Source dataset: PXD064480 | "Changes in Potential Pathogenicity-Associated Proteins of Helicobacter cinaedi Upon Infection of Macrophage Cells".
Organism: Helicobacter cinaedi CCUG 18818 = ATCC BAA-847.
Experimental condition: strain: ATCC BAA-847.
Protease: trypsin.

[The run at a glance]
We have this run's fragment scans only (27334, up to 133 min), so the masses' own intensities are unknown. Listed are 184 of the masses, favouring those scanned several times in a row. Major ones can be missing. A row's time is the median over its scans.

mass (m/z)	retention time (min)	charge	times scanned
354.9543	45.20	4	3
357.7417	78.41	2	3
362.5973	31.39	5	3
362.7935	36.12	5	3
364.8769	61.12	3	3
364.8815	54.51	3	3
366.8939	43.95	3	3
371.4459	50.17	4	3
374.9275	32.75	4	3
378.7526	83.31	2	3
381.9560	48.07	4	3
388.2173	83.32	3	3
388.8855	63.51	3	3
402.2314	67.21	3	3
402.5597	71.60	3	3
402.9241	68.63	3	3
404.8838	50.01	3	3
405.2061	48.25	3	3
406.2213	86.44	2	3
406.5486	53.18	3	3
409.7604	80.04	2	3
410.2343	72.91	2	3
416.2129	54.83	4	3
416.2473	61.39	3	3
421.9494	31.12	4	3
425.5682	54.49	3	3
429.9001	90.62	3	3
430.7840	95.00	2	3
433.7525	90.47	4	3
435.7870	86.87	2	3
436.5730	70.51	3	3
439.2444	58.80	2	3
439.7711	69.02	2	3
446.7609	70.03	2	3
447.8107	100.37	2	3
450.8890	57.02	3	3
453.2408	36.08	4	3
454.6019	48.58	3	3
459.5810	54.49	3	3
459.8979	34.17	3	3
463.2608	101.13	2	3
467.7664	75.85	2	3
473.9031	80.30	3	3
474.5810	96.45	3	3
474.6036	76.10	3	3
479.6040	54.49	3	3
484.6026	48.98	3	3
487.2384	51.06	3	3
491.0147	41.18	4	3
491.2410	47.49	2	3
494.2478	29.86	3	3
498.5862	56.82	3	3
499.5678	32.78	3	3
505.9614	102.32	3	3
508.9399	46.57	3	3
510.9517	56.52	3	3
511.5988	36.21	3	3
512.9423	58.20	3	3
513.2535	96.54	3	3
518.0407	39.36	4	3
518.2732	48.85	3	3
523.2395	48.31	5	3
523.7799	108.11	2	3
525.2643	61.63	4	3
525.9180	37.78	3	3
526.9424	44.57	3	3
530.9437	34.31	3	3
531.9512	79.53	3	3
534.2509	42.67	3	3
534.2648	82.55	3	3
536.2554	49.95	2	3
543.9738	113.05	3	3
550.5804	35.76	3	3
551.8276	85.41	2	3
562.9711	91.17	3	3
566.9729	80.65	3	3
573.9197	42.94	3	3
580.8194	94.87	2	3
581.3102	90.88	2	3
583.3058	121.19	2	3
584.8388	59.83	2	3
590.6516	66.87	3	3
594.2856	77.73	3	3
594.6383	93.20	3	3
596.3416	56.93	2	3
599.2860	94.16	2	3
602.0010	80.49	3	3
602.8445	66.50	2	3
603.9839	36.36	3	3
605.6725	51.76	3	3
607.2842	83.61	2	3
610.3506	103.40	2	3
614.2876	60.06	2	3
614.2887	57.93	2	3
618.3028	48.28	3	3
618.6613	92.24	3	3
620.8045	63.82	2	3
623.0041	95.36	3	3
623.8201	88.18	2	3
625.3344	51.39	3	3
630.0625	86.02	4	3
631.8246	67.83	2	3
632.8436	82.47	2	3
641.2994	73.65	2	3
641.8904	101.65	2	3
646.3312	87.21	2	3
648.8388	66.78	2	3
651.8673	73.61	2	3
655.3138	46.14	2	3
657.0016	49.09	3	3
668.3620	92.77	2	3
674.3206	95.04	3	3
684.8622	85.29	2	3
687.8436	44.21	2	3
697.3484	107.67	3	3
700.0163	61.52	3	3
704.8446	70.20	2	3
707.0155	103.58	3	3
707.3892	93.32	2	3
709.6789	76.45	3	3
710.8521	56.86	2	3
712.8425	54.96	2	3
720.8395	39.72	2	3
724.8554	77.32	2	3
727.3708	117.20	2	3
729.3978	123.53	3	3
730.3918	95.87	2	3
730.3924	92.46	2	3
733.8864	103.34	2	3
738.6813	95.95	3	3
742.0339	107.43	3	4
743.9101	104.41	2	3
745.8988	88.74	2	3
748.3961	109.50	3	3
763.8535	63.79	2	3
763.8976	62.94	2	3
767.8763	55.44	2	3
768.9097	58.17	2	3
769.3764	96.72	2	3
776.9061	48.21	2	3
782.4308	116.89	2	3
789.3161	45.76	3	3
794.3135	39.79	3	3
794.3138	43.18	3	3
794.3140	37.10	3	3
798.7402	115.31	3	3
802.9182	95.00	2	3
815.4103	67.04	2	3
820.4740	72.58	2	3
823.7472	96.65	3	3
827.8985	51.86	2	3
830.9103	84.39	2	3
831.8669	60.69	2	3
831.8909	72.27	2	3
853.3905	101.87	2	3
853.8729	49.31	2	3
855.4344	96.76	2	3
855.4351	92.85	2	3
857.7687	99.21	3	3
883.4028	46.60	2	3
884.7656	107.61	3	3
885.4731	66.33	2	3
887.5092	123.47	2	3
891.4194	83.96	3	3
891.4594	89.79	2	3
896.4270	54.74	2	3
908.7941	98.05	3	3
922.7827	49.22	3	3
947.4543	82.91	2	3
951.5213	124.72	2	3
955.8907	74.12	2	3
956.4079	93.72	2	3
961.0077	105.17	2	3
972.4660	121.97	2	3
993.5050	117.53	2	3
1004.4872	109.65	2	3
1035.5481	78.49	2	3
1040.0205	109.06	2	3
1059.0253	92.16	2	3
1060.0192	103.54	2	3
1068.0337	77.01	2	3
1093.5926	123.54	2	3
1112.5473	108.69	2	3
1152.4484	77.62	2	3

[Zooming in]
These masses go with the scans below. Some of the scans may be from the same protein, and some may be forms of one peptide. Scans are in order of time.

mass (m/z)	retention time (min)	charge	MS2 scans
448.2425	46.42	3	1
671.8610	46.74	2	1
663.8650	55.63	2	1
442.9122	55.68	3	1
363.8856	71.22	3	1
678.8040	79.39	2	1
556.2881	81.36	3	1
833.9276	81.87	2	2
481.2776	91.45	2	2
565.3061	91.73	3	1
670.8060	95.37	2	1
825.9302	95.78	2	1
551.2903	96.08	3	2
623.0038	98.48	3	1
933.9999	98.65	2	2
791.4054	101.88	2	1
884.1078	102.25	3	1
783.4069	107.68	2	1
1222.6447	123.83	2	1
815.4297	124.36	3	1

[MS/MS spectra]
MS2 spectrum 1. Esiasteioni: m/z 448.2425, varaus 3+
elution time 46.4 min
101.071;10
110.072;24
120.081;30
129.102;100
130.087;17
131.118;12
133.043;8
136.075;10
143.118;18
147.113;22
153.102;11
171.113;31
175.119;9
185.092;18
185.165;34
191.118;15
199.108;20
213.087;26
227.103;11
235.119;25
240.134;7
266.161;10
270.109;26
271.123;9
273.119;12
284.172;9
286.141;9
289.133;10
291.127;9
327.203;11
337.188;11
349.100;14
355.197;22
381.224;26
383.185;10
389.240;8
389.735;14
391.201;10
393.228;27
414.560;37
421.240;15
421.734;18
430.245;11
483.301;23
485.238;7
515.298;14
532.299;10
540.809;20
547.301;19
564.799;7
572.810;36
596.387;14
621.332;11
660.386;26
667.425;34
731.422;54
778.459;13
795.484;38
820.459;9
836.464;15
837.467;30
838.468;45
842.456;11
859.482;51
Peak assignments:
| m/z | ion |
|---|---|
| 147.113 | y1 |
| 391.201 | y3 |
| 547.301 | y4 |
| 660.386 | y5 |
| 731.422 | y6 |
| 859.482 | y7 |
| 430.245 | y7^2+ |
| 515.298 | y9^2+ |
| 572.810 | y10^2+ |
| 621.332 | y11^2+ |
| 414.560 | y11^3+ |
| 199.108 | b2 |
| 129.102 | y1-H2O |
| 130.087 | y1-NH3 |
| 327.203 | y3-CH4SO |
| 483.301 | y4-CH4SO |
| 596.387 | y5-CH4SO |
| 667.425 | y6-CH4SO |
| 795.484 | y7-CH4SO |
| 842.456 | y7-NH3 |
| 421.734 | y7-NH3^2+ |
| 540.809 | y10-CH4SO^2+ |
| 171.113 | a2 |
| 286.141 | a3 |
| 270.109 | internal-PDG |
| 101.071 | immonium Q |
Top hit: TPDGIQAIRPM[Oxidation]K [0.99]

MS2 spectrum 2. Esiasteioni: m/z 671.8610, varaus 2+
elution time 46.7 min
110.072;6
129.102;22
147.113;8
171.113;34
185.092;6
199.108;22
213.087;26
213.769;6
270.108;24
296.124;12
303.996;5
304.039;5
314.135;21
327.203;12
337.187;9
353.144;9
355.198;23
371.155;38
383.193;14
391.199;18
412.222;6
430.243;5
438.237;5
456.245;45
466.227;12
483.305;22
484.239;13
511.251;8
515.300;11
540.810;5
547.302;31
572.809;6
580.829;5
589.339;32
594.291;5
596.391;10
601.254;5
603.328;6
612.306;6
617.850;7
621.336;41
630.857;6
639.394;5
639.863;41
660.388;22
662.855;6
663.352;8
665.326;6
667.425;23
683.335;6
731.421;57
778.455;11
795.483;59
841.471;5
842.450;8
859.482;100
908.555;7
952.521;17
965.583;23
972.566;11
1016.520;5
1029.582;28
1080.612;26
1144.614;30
Same neutral mass as scan 1, at another charge and at about the same time. Recurring here: that scan's y4, y5, y6, y7, y7^2+, y9^2+, y10^2+ and y11^2+.
Peak assignments:
| m/z | ion |
|---|---|
| 147.113 | y1 |
| 391.199 | y3 |
| 547.302 | y4 |
| 660.388 | y5 |
| 731.421 | y6 |
| 859.482 | y7 |
| 430.243 | y7^2+ |
| 972.566 | y8 |
| 1029.582 | y9 |
| 515.300 | y9^2+ |
| 1144.614 | y10 |
| 572.809 | y10^2+ |
| 621.336 | y11^2+ |
| 199.108 | b2 |
| 314.135 | b3 |
| 371.155 | b4 |
| 484.239 | b5 |
| 683.335 | b7 |
| 952.521 | b9 |
| 129.102 | y1-H2O |
| 327.203 | y3-CH4SO |
| 483.305 | y4-CH4SO |
| 596.391 | y5-CH4SO |
| 667.425 | y6-CH4SO |
| 795.483 | y7-CH4SO |
| 842.450 | y7-NH3 |
| 965.583 | y9-CH4SO |
| 1080.612 | y10-CH4SO |
| 540.810 | y10-CH4SO^2+ |
| 589.339 | y11-CH4SO^2+ |
| 296.124 | b3-H2O |
| 353.144 | b4-H2O |
| 466.227 | b5-H2O |
| 594.291 | b6-H2O |
| 665.326 | b7-H2O |
| 171.113 | a2 |
| 456.245 | a5 |
| 639.863 | parent-CH4SO^2+ |
| 662.855 | parent-H2O^2+ |
| 663.352 | parent-NH3^2+ |
| 185.092 | internal-PD-CO |
| 213.087 | internal-PD |
| 270.108 | internal-PDG |
| 383.193 | internal-PDGI |
| 511.251 | internal-PDGIQ |
Top hit: TPDGIQAIRPM[Oxidation]K [0.99]

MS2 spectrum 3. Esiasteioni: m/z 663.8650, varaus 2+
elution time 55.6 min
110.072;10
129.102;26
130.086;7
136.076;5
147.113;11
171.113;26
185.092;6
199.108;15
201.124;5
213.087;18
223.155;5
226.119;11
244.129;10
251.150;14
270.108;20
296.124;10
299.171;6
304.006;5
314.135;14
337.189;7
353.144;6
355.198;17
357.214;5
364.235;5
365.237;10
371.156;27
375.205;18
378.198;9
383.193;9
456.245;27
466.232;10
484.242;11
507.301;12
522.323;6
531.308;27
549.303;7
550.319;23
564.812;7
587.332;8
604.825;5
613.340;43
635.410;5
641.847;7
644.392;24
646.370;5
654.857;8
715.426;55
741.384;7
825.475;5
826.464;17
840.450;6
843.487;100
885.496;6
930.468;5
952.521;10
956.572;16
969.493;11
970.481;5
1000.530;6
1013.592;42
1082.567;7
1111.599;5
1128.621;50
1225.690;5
Relative to scan 1, the neutral mass is about 15.99 Da lighter. Recurring here: that scan's b2 and y1. Shifted by that mass: scan 1's y3 to 375.205, y4 to 531.308, y5 to 644.392, y6 to 715.426, y7 to 843.487.
Peak assignments:
| m/z | ion |
|---|---|
| 147.113 | y1 |
| 375.205 | y3 |
| 531.308 | y4 |
| 644.392 | y5 |
| 715.426 | y6 |
| 843.487 | y7 |
| 956.572 | y8 |
| 1013.592 | y9 |
| 507.301 | y9^2+ |
| 1128.621 | y10 |
| 564.812 | y10^2+ |
| 613.340 | y11^2+ |
| 199.108 | b2 |
| 314.135 | b3 |
| 371.156 | b4 |
| 484.242 | b5 |
| 952.521 | b9 |
| 129.102 | y1-H2O |
| 130.086 | y1-NH3 |
| 826.464 | y7-NH3 |
| 1111.599 | y10-NH3 |
| 604.825 | y11-NH3^2+ |
| 296.124 | b3-H2O |
| 353.144 | b4-H2O |
| 466.232 | b5-H2O |
| 171.113 | a2 |
| 456.245 | a5 |
| 654.857 | parent-H2O^2+ |
| 185.092 | internal-PD-CO |
| 213.087 | internal-PD |
| 270.108 | internal-PDG |
| 299.171 | internal-GIQ |
| 383.193 | internal-PDGI |
Top hit: TPDGIQAIRPMK [0.99]

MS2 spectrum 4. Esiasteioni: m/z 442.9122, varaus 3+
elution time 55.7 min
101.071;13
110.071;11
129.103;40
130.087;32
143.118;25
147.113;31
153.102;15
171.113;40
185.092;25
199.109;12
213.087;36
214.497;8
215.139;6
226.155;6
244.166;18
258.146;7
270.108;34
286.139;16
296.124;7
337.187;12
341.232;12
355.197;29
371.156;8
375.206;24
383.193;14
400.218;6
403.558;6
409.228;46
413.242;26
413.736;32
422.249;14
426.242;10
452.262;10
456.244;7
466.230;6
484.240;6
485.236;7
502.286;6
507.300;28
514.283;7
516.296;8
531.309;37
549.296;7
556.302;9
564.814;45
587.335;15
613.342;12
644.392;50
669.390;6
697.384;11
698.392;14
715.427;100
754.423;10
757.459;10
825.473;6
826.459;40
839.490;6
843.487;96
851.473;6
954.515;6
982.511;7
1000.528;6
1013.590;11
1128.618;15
The same neutral mass as scan 3, in a different charge state and at about the same time. The peaks in common include that scan's y5, y6, y7, y9, y9^2+, y10, y10^2+ and y11^2+.
Peak assignments:
| m/z | ion |
|---|---|
| 147.113 | y1 |
| 375.206 | y3 |
| 531.309 | y4 |
| 644.392 | y5 |
| 715.427 | y6 |
| 843.487 | y7 |
| 422.249 | y7^2+ |
| 1013.590 | y9 |
| 507.300 | y9^2+ |
| 1128.618 | y10 |
| 564.814 | y10^2+ |
| 613.342 | y11^2+ |
| 409.228 | y11^3+ |
| 199.109 | b2 |
| 371.156 | b4 |
| 484.240 | b5 |
| 129.103 | y1-H2O |
| 130.087 | y1-NH3 |
| 514.283 | y4-NH3 |
| 826.459 | y7-NH3 |
| 413.736 | y7-NH3^2+ |
| 556.302 | y10-NH3^2+ |
| 296.124 | b3-H2O |
| 466.230 | b5-H2O |
| 171.113 | a2 |
| 286.139 | a3 |
| 456.244 | a5 |
| 185.092 | internal-PD-CO |
| 213.087 | internal-PD |
| 270.108 | internal-PDG |
| 341.232 | internal-AIR |
| 383.193 | internal-PDGI |
| 101.071 | immonium Q |
Top hit: TPDGIQAIRPMK [0.98]

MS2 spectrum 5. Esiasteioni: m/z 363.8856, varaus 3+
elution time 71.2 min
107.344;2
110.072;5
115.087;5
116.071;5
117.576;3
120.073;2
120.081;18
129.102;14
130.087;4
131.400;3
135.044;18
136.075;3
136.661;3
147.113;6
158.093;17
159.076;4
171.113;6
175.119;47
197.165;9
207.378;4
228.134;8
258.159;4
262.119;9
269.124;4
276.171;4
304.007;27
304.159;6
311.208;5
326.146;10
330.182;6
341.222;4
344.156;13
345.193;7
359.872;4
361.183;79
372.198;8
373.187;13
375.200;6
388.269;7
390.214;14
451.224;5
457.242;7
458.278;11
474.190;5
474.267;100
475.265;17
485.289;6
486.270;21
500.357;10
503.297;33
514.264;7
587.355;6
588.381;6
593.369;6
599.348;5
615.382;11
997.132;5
Peak assignments:
| m/z | ion |
|---|---|
| 175.119 | y1 |
| 304.159 | y2 |
| 361.183 | y3 |
| 474.267 | y4 |
| 587.355 | y5 |
| 276.171 | b2 |
| 390.214 | b3 |
| 503.297 | b4 |
| 158.093 | y1-NH3 |
| 344.156 | y3-NH3 |
| 457.242 | y4-NH3 |
| 258.159 | b2-H2O |
| 373.187 | b3-NH3 |
| 485.289 | b4-H2O |
| 486.270 | b4-NH3 |
| 171.113 | internal-IG |
| 228.134 | internal-NL |
| 262.119 | internal-FN |
| 375.200 | internal-FNL |
| 120.081 | immonium F |
Top hit: KFNLLIGER [0.99]

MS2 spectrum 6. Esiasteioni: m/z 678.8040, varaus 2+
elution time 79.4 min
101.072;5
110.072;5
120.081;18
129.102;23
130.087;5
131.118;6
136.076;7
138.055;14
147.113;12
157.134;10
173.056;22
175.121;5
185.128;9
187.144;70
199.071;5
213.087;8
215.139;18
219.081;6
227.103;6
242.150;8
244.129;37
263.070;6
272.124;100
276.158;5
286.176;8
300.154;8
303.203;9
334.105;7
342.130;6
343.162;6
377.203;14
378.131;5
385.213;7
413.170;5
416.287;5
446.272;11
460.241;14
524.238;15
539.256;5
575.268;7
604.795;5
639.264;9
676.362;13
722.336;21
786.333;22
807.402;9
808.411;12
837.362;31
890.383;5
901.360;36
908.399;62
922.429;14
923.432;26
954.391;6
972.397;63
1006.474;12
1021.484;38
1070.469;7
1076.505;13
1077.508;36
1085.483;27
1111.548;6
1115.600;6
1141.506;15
Peak assignments:
| m/z | ion |
|---|---|
| 147.113 | y1 |
| 276.158 | y2 |
| 377.203 | y3 |
| 524.238 | y4 |
| 639.264 | y5 |
| 786.333 | y6 |
| 901.360 | y7 |
| 972.397 | y8 |
| 1085.483 | y9 |
| 173.056 | b2 |
| 272.124 | b3 |
| 129.102 | y1-H2O |
| 130.087 | y1-NH3 |
| 460.241 | y4-CH4SO |
| 575.268 | y5-CH4SO |
| 722.336 | y6-CH4SO |
| 837.362 | y7-CH4SO |
| 908.399 | y8-CH4SO |
| 954.391 | y8-H2O |
| 1021.484 | y9-CH4SO |
| 244.129 | a3 |
| 300.154 | internal-IAD |
| 378.131 | internal-DFD |
| 120.081 | immonium F |
Top hit: DGVIADFDM[Oxidation]TEK [0.99]

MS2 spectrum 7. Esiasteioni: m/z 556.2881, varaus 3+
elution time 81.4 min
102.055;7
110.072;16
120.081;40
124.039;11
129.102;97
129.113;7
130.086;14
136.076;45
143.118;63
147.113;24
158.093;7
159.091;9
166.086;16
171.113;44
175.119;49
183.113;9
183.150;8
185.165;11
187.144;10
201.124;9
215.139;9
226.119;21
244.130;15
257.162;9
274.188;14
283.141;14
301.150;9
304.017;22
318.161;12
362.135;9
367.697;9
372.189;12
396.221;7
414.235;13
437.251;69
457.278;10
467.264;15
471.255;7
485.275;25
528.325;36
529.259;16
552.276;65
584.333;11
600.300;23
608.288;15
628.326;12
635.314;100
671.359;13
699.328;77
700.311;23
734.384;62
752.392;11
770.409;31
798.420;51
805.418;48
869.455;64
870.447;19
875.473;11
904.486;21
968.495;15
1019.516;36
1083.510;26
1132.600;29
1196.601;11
Peak assignments:
| m/z | ion |
|---|---|
| 175.119 | y1 |
| 274.188 | y2 |
| 437.251 | y3 |
| 552.276 | y4 |
| 968.495 | y8 |
| 1083.510 | y9 |
| 1196.601 | y10 |
| 171.113 | b2 |
| 471.255 | b5 |
| 584.333 | b6 |
| 158.093 | y1-NH3 |
| 257.162 | y2-NH3 |
| 635.314 | y5-CH4SO |
| 734.384 | y6-CH4SO |
| 805.418 | y7-CH4SO |
| 904.486 | y8-CH4SO |
| 1019.516 | y9-CH4SO |
| 1132.600 | y10-CH4SO |
| 143.118 | a2 |
| 301.150 | internal-GDK |
| 362.135 | internal-VM[Oxidation]D |
| 372.189 | internal-AGDK |
| 414.235 | internal-GDKL |
| 129.113 | immonium R |
| 136.076 | immonium Y |
Top hit: VAGDKLDVAVM[Oxidation]DYVR [0.98]

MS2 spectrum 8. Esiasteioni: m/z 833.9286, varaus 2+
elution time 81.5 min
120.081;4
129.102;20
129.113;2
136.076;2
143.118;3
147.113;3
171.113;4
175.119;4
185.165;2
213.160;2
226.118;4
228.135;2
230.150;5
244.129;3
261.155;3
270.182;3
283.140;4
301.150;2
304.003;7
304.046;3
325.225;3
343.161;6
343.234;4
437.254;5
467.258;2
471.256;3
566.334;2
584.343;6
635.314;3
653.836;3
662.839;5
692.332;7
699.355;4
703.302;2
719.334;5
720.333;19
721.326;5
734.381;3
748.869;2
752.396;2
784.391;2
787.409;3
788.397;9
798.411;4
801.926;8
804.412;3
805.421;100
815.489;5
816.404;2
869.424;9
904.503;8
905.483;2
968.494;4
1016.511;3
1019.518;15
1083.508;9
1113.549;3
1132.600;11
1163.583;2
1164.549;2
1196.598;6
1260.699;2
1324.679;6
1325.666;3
Same neutral mass as scan 7, in a different charge state and at about the same time. Recurring here: scan 7's b2, b5, b6, y1, y3, y8, y9 and y10.
Peak assignments:
| m/z | ion |
|---|---|
| 175.119 | y1 |
| 437.254 | y3 |
| 869.424 | y7 |
| 968.494 | y8 |
| 1083.508 | y9 |
| 1196.598 | y10 |
| 1324.679 | y11 |
| 662.839 | y11^2+ |
| 748.869 | y13^2+ |
| 784.391 | y14^2+ |
| 171.113 | b2 |
| 228.135 | b3 |
| 343.161 | b4 |
| 471.256 | b5 |
| 584.343 | b6 |
| 699.355 | b7 |
| 635.314 | y5-CH4SO |
| 734.381 | y6-CH4SO |
| 805.421 | y7-CH4SO |
| 1019.518 | y9-CH4SO |
| 1132.600 | y10-CH4SO |
| 1260.699 | y11-CH4SO |
| 653.836 | y11-H2O^2+ |
| 752.396 | y14-CH4SO^2+ |
| 566.334 | b6-H2O |
| 143.118 | a2 |
| 801.926 | parent-CH4SO^2+ |
| 270.182 | internal-VAV |
| 301.150 | internal-GDK |
| 129.113 | immonium R |
| 136.076 | immonium Y |
Top hit: VAGDKLDVAVM[Oxidation]DYVR [0.99]

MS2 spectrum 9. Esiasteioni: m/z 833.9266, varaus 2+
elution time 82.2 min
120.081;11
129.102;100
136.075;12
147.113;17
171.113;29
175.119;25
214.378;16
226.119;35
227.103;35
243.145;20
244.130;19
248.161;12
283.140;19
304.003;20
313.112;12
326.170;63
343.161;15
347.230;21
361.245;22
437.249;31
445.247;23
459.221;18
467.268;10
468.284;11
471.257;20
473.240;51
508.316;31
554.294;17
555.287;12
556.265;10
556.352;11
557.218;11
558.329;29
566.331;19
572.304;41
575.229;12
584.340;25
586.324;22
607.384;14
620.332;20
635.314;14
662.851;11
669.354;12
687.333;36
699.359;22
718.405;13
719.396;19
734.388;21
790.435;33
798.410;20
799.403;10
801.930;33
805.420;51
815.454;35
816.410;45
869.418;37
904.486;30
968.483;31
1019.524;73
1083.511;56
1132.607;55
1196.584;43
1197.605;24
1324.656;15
The same neutral mass as scan 7, in a different charge state. Recurring here: scan 7's b2, b5, b6, y1, y3, y8, y9 and y10.
Peak assignments:
| m/z | ion |
|---|---|
| 175.119 | y1 |
| 437.249 | y3 |
| 869.418 | y7 |
| 968.483 | y8 |
| 1083.511 | y9 |
| 1196.584 | y10 |
| 662.851 | y11^2+ |
| 171.113 | b2 |
| 343.161 | b4 |
| 471.257 | b5 |
| 584.340 | b6 |
| 699.359 | b7 |
| 635.314 | y5-CH4SO |
| 734.388 | y6-CH4SO |
| 805.420 | y7-CH4SO |
| 904.486 | y8-CH4SO |
| 566.331 | b6-H2O |
| 801.930 | parent-CH4SO^2+ |
| 136.075 | immonium Y |
Top hit: VAGDKLDVAVM[Oxidation]DYVR [0.99]

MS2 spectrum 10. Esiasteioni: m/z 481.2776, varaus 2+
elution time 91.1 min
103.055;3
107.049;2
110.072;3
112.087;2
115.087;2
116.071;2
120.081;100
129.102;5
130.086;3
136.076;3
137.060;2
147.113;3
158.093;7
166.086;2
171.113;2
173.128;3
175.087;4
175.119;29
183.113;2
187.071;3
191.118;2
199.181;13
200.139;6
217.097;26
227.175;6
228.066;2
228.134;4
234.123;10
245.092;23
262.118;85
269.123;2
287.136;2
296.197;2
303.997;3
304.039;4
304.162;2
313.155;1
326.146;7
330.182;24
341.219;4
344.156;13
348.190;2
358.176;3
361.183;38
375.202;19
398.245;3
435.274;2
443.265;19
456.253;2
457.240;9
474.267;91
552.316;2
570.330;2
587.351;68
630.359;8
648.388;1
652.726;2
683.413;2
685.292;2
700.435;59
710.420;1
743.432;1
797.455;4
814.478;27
Compared with scan 5, the neutral mass is about 128.09 Da lighter. Shared peaks include that scan's y1, y2, y3, y4 and y5. Moved by the same mass: that scan's b3 to 262.118 (b2 here), b4 to 375.202 (b3 here).
Peak assignments:
| m/z | ion |
|---|---|
| 175.119 | y1 |
| 304.162 | y2 |
| 361.183 | y3 |
| 474.267 | y4 |
| 587.351 | y5 |
| 700.435 | y6 |
| 814.478 | y7 |
| 262.118 | b2 |
| 375.202 | b3 |
| 158.093 | y1-NH3 |
| 287.136 | y2-NH3 |
| 344.156 | y3-NH3 |
| 456.253 | y4-H2O |
| 457.240 | y4-NH3 |
| 570.330 | y5-NH3 |
| 683.413 | y6-NH3 |
| 797.455 | y7-NH3 |
| 245.092 | b2-NH3 |
| 358.176 | b3-NH3 |
| 234.123 | a2 |
| 171.113 | internal-IG |
| 187.071 | internal-GE |
| 199.181 | internal-LL-CO |
| 200.139 | internal-NL-CO |
| 227.175 | internal-LL |
| 228.134 | internal-NL |
| 341.219 | internal-NLL |
| 112.087 | immonium R-NH3 |
| 120.081 | immonium F |
Top hit: FNLLIGER [0.99]

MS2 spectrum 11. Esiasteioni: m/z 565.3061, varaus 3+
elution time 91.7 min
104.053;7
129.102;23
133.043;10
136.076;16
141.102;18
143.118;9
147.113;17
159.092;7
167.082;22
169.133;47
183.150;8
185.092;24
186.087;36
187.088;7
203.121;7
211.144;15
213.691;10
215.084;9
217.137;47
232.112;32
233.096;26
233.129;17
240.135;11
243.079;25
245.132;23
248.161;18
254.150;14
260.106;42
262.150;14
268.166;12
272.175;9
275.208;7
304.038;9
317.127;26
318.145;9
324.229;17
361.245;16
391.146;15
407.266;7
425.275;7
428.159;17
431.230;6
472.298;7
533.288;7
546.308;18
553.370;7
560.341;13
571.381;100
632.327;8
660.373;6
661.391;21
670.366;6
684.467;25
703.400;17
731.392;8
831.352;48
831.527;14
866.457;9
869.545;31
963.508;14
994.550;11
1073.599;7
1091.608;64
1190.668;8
Peak assignments:
| m/z | ion |
|---|---|
| 147.113 | y1 |
| 275.208 | y2 |
| 560.341 | y5 |
| 661.391 | y6 |
| 994.550 | y9 |
| 1091.608 | y10 |
| 546.308 | y10^2+ |
| 1190.668 | y11 |
| 245.132 | b2 |
| 129.102 | y1-H2O |
| 1073.599 | y10-H2O |
| 217.137 | a2 |
| 318.145 | internal-PYG |
| 391.146 | internal-MVC[Carbamidomethyl] |
| 431.230 | internal-PYGL |
| 104.053 | immonium M |
| 133.043 | immonium C(cam) |
| 136.076 | immonium Y |
Top hit: IMVC[Carbamidomethyl]VPYGLTGVEKK [0.99]

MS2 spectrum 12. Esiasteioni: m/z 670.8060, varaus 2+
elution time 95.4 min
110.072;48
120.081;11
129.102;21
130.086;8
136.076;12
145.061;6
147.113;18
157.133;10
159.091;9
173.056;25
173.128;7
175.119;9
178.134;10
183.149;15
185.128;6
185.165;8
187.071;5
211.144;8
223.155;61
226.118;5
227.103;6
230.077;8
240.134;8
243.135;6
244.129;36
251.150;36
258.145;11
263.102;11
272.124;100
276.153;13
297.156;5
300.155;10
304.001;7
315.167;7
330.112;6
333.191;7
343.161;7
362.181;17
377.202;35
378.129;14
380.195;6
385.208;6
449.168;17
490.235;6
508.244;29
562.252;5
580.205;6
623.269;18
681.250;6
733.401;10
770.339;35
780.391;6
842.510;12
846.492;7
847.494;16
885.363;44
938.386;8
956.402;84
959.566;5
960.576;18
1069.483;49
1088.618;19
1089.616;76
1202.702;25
Relative to scan 6, the neutral mass is about 16.00 Da lighter. Shared peaks include scan 6's b2, b3, y1, y2 and y3. Moved by the same mass: that scan's y4 to 508.244, y5 to 623.269, y6 to 770.339, y7 to 885.363, y8 to 956.402.
Peak assignments:
| m/z | ion |
|---|---|
| 147.113 | y1 |
| 276.153 | y2 |
| 377.202 | y3 |
| 508.244 | y4 |
| 623.269 | y5 |
| 770.339 | y6 |
| 885.363 | y7 |
| 956.402 | y8 |
| 1069.483 | y9 |
| 173.056 | b2 |
| 272.124 | b3 |
| 385.208 | b4 |
| 129.102 | y1-H2O |
| 130.086 | y1-NH3 |
| 258.145 | y2-H2O |
| 490.235 | y4-H2O |
| 938.386 | y8-H2O |
| 145.061 | a2 |
| 244.129 | a3 |
| 157.133 | internal-IA-CO |
| 185.128 | internal-IA |
| 187.071 | internal-AD |
| 263.102 | internal-DF |
| 300.155 | internal-IAD |
| 378.129 | internal-DFD |
| 449.168 | internal-ADFD |
| 120.081 | immonium F |
Top hit: DGVIADFDMTEK [0.99]

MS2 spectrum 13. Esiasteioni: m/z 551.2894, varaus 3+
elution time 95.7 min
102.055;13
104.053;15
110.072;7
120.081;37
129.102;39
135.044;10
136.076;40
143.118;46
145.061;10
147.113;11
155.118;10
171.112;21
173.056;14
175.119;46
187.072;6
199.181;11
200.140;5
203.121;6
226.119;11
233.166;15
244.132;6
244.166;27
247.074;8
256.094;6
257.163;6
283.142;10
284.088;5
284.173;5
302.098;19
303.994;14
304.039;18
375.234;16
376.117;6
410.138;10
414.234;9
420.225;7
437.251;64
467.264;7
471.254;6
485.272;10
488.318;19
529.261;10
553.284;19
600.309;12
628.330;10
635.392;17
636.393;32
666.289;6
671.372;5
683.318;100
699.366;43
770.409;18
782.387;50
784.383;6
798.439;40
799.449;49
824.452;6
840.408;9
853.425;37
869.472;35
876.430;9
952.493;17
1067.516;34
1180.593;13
Peak assignments:
| m/z | ion |
|---|---|
| 175.119 | y1 |
| 437.251 | y3 |
| 683.318 | y5 |
| 782.387 | y6 |
| 853.425 | y7 |
| 952.493 | y8 |
| 1067.516 | y9 |
| 1180.593 | y10 |
| 171.112 | b2 |
| 471.254 | b5 |
| 699.366 | b7 |
| 798.439 | b8 |
| 869.472 | b9 |
| 257.163 | y2-NH3 |
| 420.225 | y3-NH3 |
| 666.289 | y5-NH3 |
| 143.118 | a2 |
| 200.140 | a3 |
| 671.372 | a7 |
| 145.061 | internal-GD-CO |
| 173.056 | internal-GD |
| 247.074 | internal-MD |
| 410.138 | internal-MDY |
| 414.234 | internal-GDKL |
| 104.053 | immonium M |
| 136.076 | immonium Y |
| 799.449 | b8 iso1 |
Top hit: VAGDKLDVAVMDYVR with an M+1 precursor [0.99]

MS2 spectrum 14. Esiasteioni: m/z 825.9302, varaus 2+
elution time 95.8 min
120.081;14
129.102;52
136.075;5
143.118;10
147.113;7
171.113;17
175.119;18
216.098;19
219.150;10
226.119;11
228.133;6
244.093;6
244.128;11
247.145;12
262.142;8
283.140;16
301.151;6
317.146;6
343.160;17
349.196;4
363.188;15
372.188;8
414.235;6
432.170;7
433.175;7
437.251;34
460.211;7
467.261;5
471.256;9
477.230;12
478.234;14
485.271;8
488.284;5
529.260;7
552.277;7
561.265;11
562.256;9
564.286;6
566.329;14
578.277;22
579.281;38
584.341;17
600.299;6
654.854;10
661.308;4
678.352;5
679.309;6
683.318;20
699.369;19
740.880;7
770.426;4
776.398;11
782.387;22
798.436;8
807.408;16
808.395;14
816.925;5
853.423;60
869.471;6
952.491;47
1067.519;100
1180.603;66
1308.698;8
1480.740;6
Compared with scan 9, the neutral mass is about 15.99 Da lighter. The peaks in common include scan 9's b2, b4, b5, b6, b7, y1 and y3. Shifted by that mass, divided by the ion's charge: that scan's y7 to 853.423, y8 to 952.491, y9 to 1067.519, y10 to 1180.603, y11^2+ to 654.854.
Peak assignments:
| m/z | ion |
|---|---|
| 175.119 | y1 |
| 437.251 | y3 |
| 552.277 | y4 |
| 683.318 | y5 |
| 782.387 | y6 |
| 853.423 | y7 |
| 952.491 | y8 |
| 1067.519 | y9 |
| 1180.603 | y10 |
| 1308.698 | y11 |
| 654.854 | y11^2+ |
| 1480.740 | y13 |
| 740.880 | y13^2+ |
| 776.398 | y14^2+ |
| 171.113 | b2 |
| 228.133 | b3 |
| 343.160 | b4 |
| 471.256 | b5 |
| 584.341 | b6 |
| 699.369 | b7 |
| 798.436 | b8 |
| 869.471 | b9 |
| 566.329 | b6-H2O |
| 143.118 | a2 |
| 816.925 | parent-H2O^2+ |
| 244.093 | internal-AGD |
| 244.128 | internal-DK |
| 301.151 | internal-GDK |
| 372.188 | internal-AGDK |
| 414.235 | internal-GDKL |
| 136.075 | immonium Y |
Top hit: VAGDKLDVAVMDYVR [0.99]

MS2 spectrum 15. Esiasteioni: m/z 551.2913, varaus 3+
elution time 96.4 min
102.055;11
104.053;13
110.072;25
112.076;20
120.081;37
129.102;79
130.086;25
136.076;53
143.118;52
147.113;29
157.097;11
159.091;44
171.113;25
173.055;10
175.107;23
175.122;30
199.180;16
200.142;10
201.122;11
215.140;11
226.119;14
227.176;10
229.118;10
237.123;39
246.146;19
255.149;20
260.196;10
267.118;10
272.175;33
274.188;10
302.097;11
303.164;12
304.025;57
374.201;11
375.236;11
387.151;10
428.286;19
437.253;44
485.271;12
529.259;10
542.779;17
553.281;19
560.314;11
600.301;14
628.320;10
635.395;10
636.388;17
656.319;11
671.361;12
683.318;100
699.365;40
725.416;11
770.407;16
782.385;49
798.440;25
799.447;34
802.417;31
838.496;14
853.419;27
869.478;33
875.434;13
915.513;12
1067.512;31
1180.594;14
Peak assignments:
| m/z | ion |
|---|---|
| 175.122 | y1 |
| 274.188 | y2 |
| 437.253 | y3 |
| 683.318 | y5 |
| 782.385 | y6 |
| 853.419 | y7 |
| 1067.512 | y9 |
| 1180.594 | y10 |
| 171.113 | b2 |
| 699.365 | b7 |
| 798.440 | b8 |
| 869.478 | b9 |
| 143.118 | a2 |
| 200.142 | a3 |
| 104.053 | immonium M |
| 136.076 | immonium Y |
| 799.447 | b8 iso1 |
Top hit: VAGDKLDVAVMDYVR with an M+1 precursor [0.99]

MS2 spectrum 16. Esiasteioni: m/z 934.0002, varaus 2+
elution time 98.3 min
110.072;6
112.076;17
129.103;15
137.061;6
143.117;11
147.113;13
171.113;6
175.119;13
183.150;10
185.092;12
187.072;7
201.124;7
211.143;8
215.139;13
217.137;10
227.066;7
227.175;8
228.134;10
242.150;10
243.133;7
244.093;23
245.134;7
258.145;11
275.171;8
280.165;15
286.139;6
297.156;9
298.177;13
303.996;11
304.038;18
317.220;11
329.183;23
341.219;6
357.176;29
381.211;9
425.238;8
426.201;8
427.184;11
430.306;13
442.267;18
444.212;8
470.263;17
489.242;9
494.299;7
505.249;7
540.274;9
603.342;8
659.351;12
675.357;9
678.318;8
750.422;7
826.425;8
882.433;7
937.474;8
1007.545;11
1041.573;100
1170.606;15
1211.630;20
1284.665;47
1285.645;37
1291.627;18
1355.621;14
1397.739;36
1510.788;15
Peak assignments:
| m/z | ion |
|---|---|
| 175.119 | y1 |
| 489.242 | y4 |
| 659.351 | y6 |
| 1041.573 | y10 |
| 1170.606 | y11 |
| 1284.665 | y12 |
| 1397.739 | y13 |
| 187.072 | b2 |
| 244.093 | b3 |
| 357.176 | b4 |
| 470.263 | b5 |
| 826.425 | b8 |
| 329.183 | a4 |
| 442.267 | a5 |
| 341.219 | internal-IIN |
Top hit: GEGIIINEPSVVAVQADR [0.99]

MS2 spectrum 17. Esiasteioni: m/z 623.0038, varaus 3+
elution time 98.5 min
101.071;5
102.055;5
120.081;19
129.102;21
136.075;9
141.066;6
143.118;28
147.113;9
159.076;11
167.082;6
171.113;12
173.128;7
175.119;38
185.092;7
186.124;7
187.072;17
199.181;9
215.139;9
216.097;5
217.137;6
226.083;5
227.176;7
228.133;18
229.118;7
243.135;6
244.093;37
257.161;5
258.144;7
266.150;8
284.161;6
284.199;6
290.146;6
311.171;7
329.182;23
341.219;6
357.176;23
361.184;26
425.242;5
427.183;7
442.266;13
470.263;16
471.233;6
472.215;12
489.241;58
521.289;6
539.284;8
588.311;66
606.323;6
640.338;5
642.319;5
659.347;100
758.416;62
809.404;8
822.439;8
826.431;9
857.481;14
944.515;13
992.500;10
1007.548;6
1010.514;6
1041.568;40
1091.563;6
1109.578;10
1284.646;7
The same neutral mass as scan 16, at another charge and at about the same time. Shared peaks include that scan's b4, b5, b8, y1, y4, y6, y10 and y12.
Peak assignments:
| m/z | ion |
|---|---|
| 175.119 | y1 |
| 290.146 | y2 |
| 361.184 | y3 |
| 489.241 | y4 |
| 588.311 | y5 |
| 659.347 | y6 |
| 758.416 | y7 |
| 857.481 | y8 |
| 944.515 | y9 |
| 1041.568 | y10 |
| 521.289 | y10^2+ |
| 1284.646 | y12 |
| 187.072 | b2 |
| 244.093 | b3 |
| 357.176 | b4 |
| 470.263 | b5 |
| 826.431 | b8 |
| 1010.514 | b10 |
| 1109.578 | b11 |
| 471.233 | y4-H2O |
| 472.215 | y4-NH3 |
| 642.319 | y6-NH3 |
| 226.083 | b3-H2O |
| 809.404 | b8-NH3 |
| 992.500 | b10-H2O |
| 159.076 | a2 |
| 216.097 | a3 |
| 329.182 | a4 |
| 442.266 | a5 |
| 143.118 | internal-GI-CO |
| 167.082 | internal-PS-H2O |
| 171.113 | internal-GI |
| 185.092 | internal-PS |
| 199.181 | internal-II-CO |
| 227.176 | internal-II |
| 228.133 | internal-IN |
| 266.150 | internal-PSV-H2O |
| 284.161 | internal-PSV |
| 284.199 | internal-GII |
| 341.219 | internal-IIN |
| 101.071 | immonium Q |
| 102.055 | immonium E |
Top hit: GEGIIINEPSVVAVQADR [0.99]

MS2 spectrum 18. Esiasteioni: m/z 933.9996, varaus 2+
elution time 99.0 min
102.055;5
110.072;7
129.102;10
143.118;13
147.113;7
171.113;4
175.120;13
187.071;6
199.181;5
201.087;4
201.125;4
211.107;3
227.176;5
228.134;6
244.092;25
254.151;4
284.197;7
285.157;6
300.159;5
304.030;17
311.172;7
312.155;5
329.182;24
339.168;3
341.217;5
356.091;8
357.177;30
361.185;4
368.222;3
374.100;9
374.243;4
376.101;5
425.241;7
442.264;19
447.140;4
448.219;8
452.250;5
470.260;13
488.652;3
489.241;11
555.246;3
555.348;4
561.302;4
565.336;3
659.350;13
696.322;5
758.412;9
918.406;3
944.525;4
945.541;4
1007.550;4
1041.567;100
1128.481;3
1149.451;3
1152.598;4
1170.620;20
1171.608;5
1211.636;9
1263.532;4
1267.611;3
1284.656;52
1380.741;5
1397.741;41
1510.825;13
The same precursor as scan 16. Shared peaks include scan 16's b5, y1, y4, y6, y10, y11, y12 and y13.
Peak assignments:
| m/z | ion |
|---|---|
| 175.120 | y1 |
| 361.185 | y3 |
| 489.241 | y4 |
| 659.350 | y6 |
| 758.412 | y7 |
| 944.525 | y9 |
| 1041.567 | y10 |
| 1170.620 | y11 |
| 1284.656 | y12 |
| 1397.741 | y13 |
| 1510.825 | y14 |
| 187.071 | b2 |
| 244.092 | b3 |
| 357.177 | b4 |
| 470.260 | b5 |
| 1152.598 | y11-H2O |
| 1267.611 | y12-NH3 |
| 339.168 | b4-H2O |
| 452.250 | b5-H2O |
| 565.336 | b6-H2O |
| 329.182 | a4 |
| 442.264 | a5 |
| 143.118 | internal-GI-CO |
| 171.113 | internal-GI |
| 199.181 | internal-II-CO |
| 227.176 | internal-II |
| 228.134 | internal-IN |
| 284.197 | internal-GII |
| 341.217 | internal-IIN |
| 102.055 | immonium E |
Top hit: GEGIIINEPSVVAVQADR [0.99]

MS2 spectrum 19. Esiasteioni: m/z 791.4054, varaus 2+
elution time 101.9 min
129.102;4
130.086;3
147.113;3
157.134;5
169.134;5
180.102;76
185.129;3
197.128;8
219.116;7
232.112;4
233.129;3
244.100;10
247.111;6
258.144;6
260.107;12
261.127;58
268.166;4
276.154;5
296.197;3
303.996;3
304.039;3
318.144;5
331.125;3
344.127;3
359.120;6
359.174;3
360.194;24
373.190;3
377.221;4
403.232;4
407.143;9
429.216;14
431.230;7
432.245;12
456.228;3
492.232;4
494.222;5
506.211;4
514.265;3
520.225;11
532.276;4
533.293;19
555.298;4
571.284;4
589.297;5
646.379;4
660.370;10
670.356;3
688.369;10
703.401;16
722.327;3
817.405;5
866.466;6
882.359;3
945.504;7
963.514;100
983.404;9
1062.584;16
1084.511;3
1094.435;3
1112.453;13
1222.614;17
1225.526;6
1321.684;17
Peak assignments:
| m/z | ion |
|---|---|
| 147.113 | y1 |
| 276.154 | y2 |
| 432.245 | y4 |
| 533.293 | y5 |
| 646.379 | y6 |
| 703.401 | y7 |
| 866.466 | y8 |
| 963.514 | y9 |
| 1062.584 | y10 |
| 1222.614 | y11 |
| 1321.684 | y12 |
| 261.127 | b2 |
| 360.194 | b3 |
| 520.225 | b4 |
| 129.102 | y1-H2O |
| 130.086 | y1-NH3 |
| 258.144 | y2-H2O |
| 945.504 | y9-H2O |
| 197.128 | b2-CH4SO |
| 296.197 | b3-CH4SO |
| 456.228 | b4-CH4SO |
| 555.298 | b5-CH4SO |
| 233.129 | a2 |
| 492.232 | a4 |
| 219.116 | internal-M[Oxidation]V-CO |
| 232.112 | internal-VC[Carbamidomethyl]-CO |
| 247.111 | internal-M[Oxidation]V |
| 260.107 | internal-VC[Carbamidomethyl] |
| 318.144 | internal-PYG |
| 359.174 | internal-VC[Carbamidomethyl]V |
| 407.143 | internal-M[Oxidation]VC[Carbamidomethyl] |
| 431.230 | internal-PYGL |
| 506.211 | internal-M[Oxidation]VC[Carbamidomethyl]V |
| 532.276 | internal-PYGLT |
| 589.297 | internal-PYGLTG |
Top hit: IM[Oxidation]VC[Carbamidomethyl]VPYGLTGVEK [0.99]

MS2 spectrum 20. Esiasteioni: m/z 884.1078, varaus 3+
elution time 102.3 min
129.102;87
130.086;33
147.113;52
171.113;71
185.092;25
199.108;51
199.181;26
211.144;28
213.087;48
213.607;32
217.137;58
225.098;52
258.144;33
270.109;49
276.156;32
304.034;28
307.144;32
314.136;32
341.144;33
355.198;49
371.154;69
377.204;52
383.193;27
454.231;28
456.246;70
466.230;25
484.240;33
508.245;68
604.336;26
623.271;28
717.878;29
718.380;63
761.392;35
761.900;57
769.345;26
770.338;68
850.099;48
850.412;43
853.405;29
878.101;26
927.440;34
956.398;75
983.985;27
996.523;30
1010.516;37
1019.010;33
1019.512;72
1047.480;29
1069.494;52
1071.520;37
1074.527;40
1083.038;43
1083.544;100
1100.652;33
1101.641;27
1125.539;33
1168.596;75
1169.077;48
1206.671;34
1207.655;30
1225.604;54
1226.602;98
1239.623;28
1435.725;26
Peak assignments:
| m/z | ion |
|---|---|
| 147.113 | y1 |
| 276.156 | y2 |
| 377.204 | y3 |
| 508.245 | y4 |
| 623.271 | y5 |
| 770.338 | y6 |
| 956.398 | y8 |
| 1069.494 | y9 |
| 1019.010 | y18^2+ |
| 1083.038 | y19^2+ |
| 1225.604 | y22^2+ |
| 199.108 | b2 |
| 314.136 | b3 |
| 371.154 | b4 |
| 484.240 | b5 |
| 129.102 | y1-H2O |
| 130.086 | y1-NH3 |
| 258.144 | y2-H2O |
| 1074.527 | y19-NH3^2+ |
| 466.230 | b5-H2O |
| 171.113 | a2 |
| 456.246 | a5 |
| 270.109 | internal-PDG |
| 383.193 | internal-PDGI |
| 1019.512 | y18^2+ iso1 |
| 1083.544 | y19^2+ iso1 |
Top hit: TPDGIQAIRPMKDGVIADFDMTEK with an M+2 precursor [0.99]

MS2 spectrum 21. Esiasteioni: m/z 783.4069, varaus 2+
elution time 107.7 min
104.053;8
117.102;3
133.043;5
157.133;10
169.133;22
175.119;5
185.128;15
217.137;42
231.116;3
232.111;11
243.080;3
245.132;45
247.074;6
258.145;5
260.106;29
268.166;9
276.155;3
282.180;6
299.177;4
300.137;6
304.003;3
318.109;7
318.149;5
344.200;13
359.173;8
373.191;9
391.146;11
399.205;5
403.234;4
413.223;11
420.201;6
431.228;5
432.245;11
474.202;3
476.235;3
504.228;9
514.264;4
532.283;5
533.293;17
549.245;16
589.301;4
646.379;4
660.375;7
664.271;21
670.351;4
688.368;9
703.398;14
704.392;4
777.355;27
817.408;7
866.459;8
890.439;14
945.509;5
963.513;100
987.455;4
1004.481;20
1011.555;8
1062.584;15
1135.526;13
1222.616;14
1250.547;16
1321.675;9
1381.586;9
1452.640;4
Relative to scan 19, the neutral mass is about 16.00 Da lighter. Recurring here: scan 19's y5, y6, y7, y8, y9, y10, y11 and y12. Shifted by that mass: that scan's b2 to 245.132, b3 to 344.200, b4 to 504.228.
Peak assignments:
| m/z | ion |
|---|---|
| 276.155 | y2 |
| 432.245 | y4 |
| 533.293 | y5 |
| 646.379 | y6 |
| 703.398 | y7 |
| 866.459 | y8 |
| 963.513 | y9 |
| 1062.584 | y10 |
| 1222.616 | y11 |
| 1321.675 | y12 |
| 245.132 | b2 |
| 344.200 | b3 |
| 504.228 | b4 |
| 258.145 | y2-H2O |
| 945.509 | y9-H2O |
| 217.137 | a2 |
| 476.235 | a4 |
| 231.116 | internal-MV |
| 232.111 | internal-VC[Carbamidomethyl]-CO |
| 260.106 | internal-VC[Carbamidomethyl] |
| 359.173 | internal-VC[Carbamidomethyl]V |
| 391.146 | internal-MVC[Carbamidomethyl] |
| 431.228 | internal-PYGL |
| 589.301 | internal-PYGLTG |
| 104.053 | immonium M |
| 133.043 | immonium C(cam) |
Top hit: IMVC[Carbamidomethyl]VPYGLTGVEK [0.99]
Likely co-fragmented peptide: IAMDMNLIDENMR/2 at m/z 783.36, with y1 175.119, b2 185.128, y3 420.201, y4 549.245, y5 664.271, y6 777.355, y7 890.439, y8 1004.481, y9 1135.526, y10 1250.547, y11 1381.586

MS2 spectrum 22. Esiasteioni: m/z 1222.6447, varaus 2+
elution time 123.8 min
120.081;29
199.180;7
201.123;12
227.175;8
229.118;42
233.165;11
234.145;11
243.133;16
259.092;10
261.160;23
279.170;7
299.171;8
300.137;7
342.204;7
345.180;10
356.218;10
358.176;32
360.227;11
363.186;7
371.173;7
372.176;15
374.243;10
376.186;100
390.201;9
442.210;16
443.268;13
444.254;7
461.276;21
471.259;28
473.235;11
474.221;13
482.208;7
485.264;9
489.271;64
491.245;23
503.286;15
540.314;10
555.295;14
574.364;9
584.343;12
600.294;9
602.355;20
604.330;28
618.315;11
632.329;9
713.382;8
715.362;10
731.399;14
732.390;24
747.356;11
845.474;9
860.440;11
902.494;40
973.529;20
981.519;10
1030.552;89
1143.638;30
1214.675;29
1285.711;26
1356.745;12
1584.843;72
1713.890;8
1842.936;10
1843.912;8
Peak assignments:
| m/z | ion |
|---|---|
| 234.145 | y2 |
| 363.186 | y3 |
| 491.245 | y4 |
| 604.330 | y5 |
| 732.390 | y6 |
| 845.474 | y7 |
| 902.494 | y8 |
| 973.529 | y9 |
| 1030.552 | y10 |
| 1143.638 | y11 |
| 1214.675 | y12 |
| 1285.711 | y13 |
| 1356.745 | y14 |
| 1584.843 | y16 |
| 1713.890 | y17 |
| 1842.936 | y18 |
| 229.118 | b2 |
| 376.186 | b3 |
| 489.271 | b4 |
| 602.355 | b5 |
| 731.399 | b6 |
| 860.440 | b7 |
| 345.180 | y3-H2O |
| 473.235 | y4-H2O |
| 474.221 | y4-NH3 |
| 715.362 | y6-NH3 |
| 358.176 | b3-H2O |
| 471.259 | b4-H2O |
| 584.343 | b5-H2O |
| 713.382 | b6-H2O |
| 201.123 | a2 |
| 461.276 | a4 |
| 574.364 | a5 |
| 199.180 | internal-LI-CO |
| 227.175 | internal-LI |
| 233.165 | internal-FL-CO |
| 243.133 | internal-IE |
| 259.092 | internal-EE |
| 261.160 | internal-FL |
| 299.171 | internal-GLQ |
| 300.137 | internal-PMA |
| 356.218 | internal-LIE |
| 360.227 | internal-VFL |
| 371.173 | internal-PMAA |
| 372.176 | internal-IEE |
| 374.243 | internal-FLI |
| 442.210 | internal-PMAAA |
| 485.264 | internal-LIEE |
| 503.286 | internal-FLIE |
| 555.295 | internal-PMAAAI |
| 120.081 | immonium F |
Top hit: EVFLIEEPMAAAIGAGLQIQESK [0.99]

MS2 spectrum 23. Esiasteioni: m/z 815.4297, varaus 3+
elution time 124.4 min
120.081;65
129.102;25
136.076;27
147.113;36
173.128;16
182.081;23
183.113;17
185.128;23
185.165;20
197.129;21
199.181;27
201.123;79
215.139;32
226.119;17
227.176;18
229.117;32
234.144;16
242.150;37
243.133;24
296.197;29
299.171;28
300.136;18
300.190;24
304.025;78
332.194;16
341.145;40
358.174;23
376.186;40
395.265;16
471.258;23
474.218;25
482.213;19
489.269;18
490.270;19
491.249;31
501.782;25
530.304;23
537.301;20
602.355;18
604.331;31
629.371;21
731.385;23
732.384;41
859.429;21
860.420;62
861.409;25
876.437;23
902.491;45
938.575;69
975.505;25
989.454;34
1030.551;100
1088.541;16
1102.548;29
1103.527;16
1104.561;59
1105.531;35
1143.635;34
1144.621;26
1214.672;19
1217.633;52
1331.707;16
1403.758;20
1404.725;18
The same neutral mass as scan 22, at another charge. Recurring here: that scan's y2, y4, y5, y6, y8, y10, y11 and y12.
Peak assignments:
| m/z | ion |
|---|---|
| 147.113 | y1 |
| 234.144 | y2 |
| 491.249 | y4 |
| 604.331 | y5 |
| 732.384 | y6 |
| 902.491 | y8 |
| 1030.551 | y10 |
| 1143.635 | y11 |
| 1214.672 | y12 |
| 229.117 | b2 |
| 376.186 | b3 |
| 489.269 | b4 |
| 602.355 | b5 |
| 731.385 | b6 |
| 1088.541 | b9 |
| 129.102 | y1-H2O |
| 474.218 | y4-NH3 |
| 358.174 | b3-H2O |
| 471.258 | b4-H2O |
| 201.123 | a2 |
| 242.150 | internal-AIG |
| 299.171 | internal-GLQ |
| 300.136 | internal-PMA |
| 120.081 | immonium F |
Top hit: EVFLIEEPMAAAIGAGLQIQESK [0.99]

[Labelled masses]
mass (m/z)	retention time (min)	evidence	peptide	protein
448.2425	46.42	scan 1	TPDGIQAIRPM[Oxidation]K	mreB
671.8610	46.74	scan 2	TPDGIQAIRPM[Oxidation]K	mreB
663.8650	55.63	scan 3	TPDGIQAIRPMK	mreB
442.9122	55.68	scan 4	TPDGIQAIRPMK	mreB
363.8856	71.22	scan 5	KFNLLIGER	mreB
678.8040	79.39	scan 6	DGVIADFDM[Oxidation]TEK	mreB
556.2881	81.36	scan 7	VAGDKLDVAVM[Oxidation]DYVR	mreB
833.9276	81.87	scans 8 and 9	VAGDKLDVAVM[Oxidation]DYVR	mreB
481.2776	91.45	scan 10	FNLLIGER	mreB
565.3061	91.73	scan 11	IMVC[Carbamidomethyl]VPYGLTGVEKK	mreB
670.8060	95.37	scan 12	DGVIADFDMTEK	mreB
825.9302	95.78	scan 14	VAGDKLDVAVMDYVR	mreB
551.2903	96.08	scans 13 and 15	VAGDKLDVAVMDYVR with an M+1 precursor	mreB
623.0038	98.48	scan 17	GEGIIINEPSVVAVQADR	mreB
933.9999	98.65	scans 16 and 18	GEGIIINEPSVVAVQADR	mreB
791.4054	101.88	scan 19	IM[Oxidation]VC[Carbamidomethyl]VPYGLTGVEK	mreB
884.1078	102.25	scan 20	TPDGIQAIRPMKDGVIADFDMTEK with an M+2 precursor	mreB
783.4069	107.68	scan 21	IMVC[Carbamidomethyl]VPYGLTGVEK	mreB
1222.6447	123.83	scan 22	EVFLIEEPMAAAIGAGLQIQESK	mreB
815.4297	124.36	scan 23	EVFLIEEPMAAAIGAGLQIQESK	mreB

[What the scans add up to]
- Scans 1, 2, 3, 4, 5, 6, 7, 8, 9, 10, 11, 12, 13, 14, 15, 16, 17, 18, 19, 20, 21, 22 and 23: 10 peptides of Cell shape-determining protein MreB (mreB, A0AAI8MQJ2). These scans cover residues 29-46, 66-89, 109-123, 136-158, 188-202 and 204-212 of its 344 residues.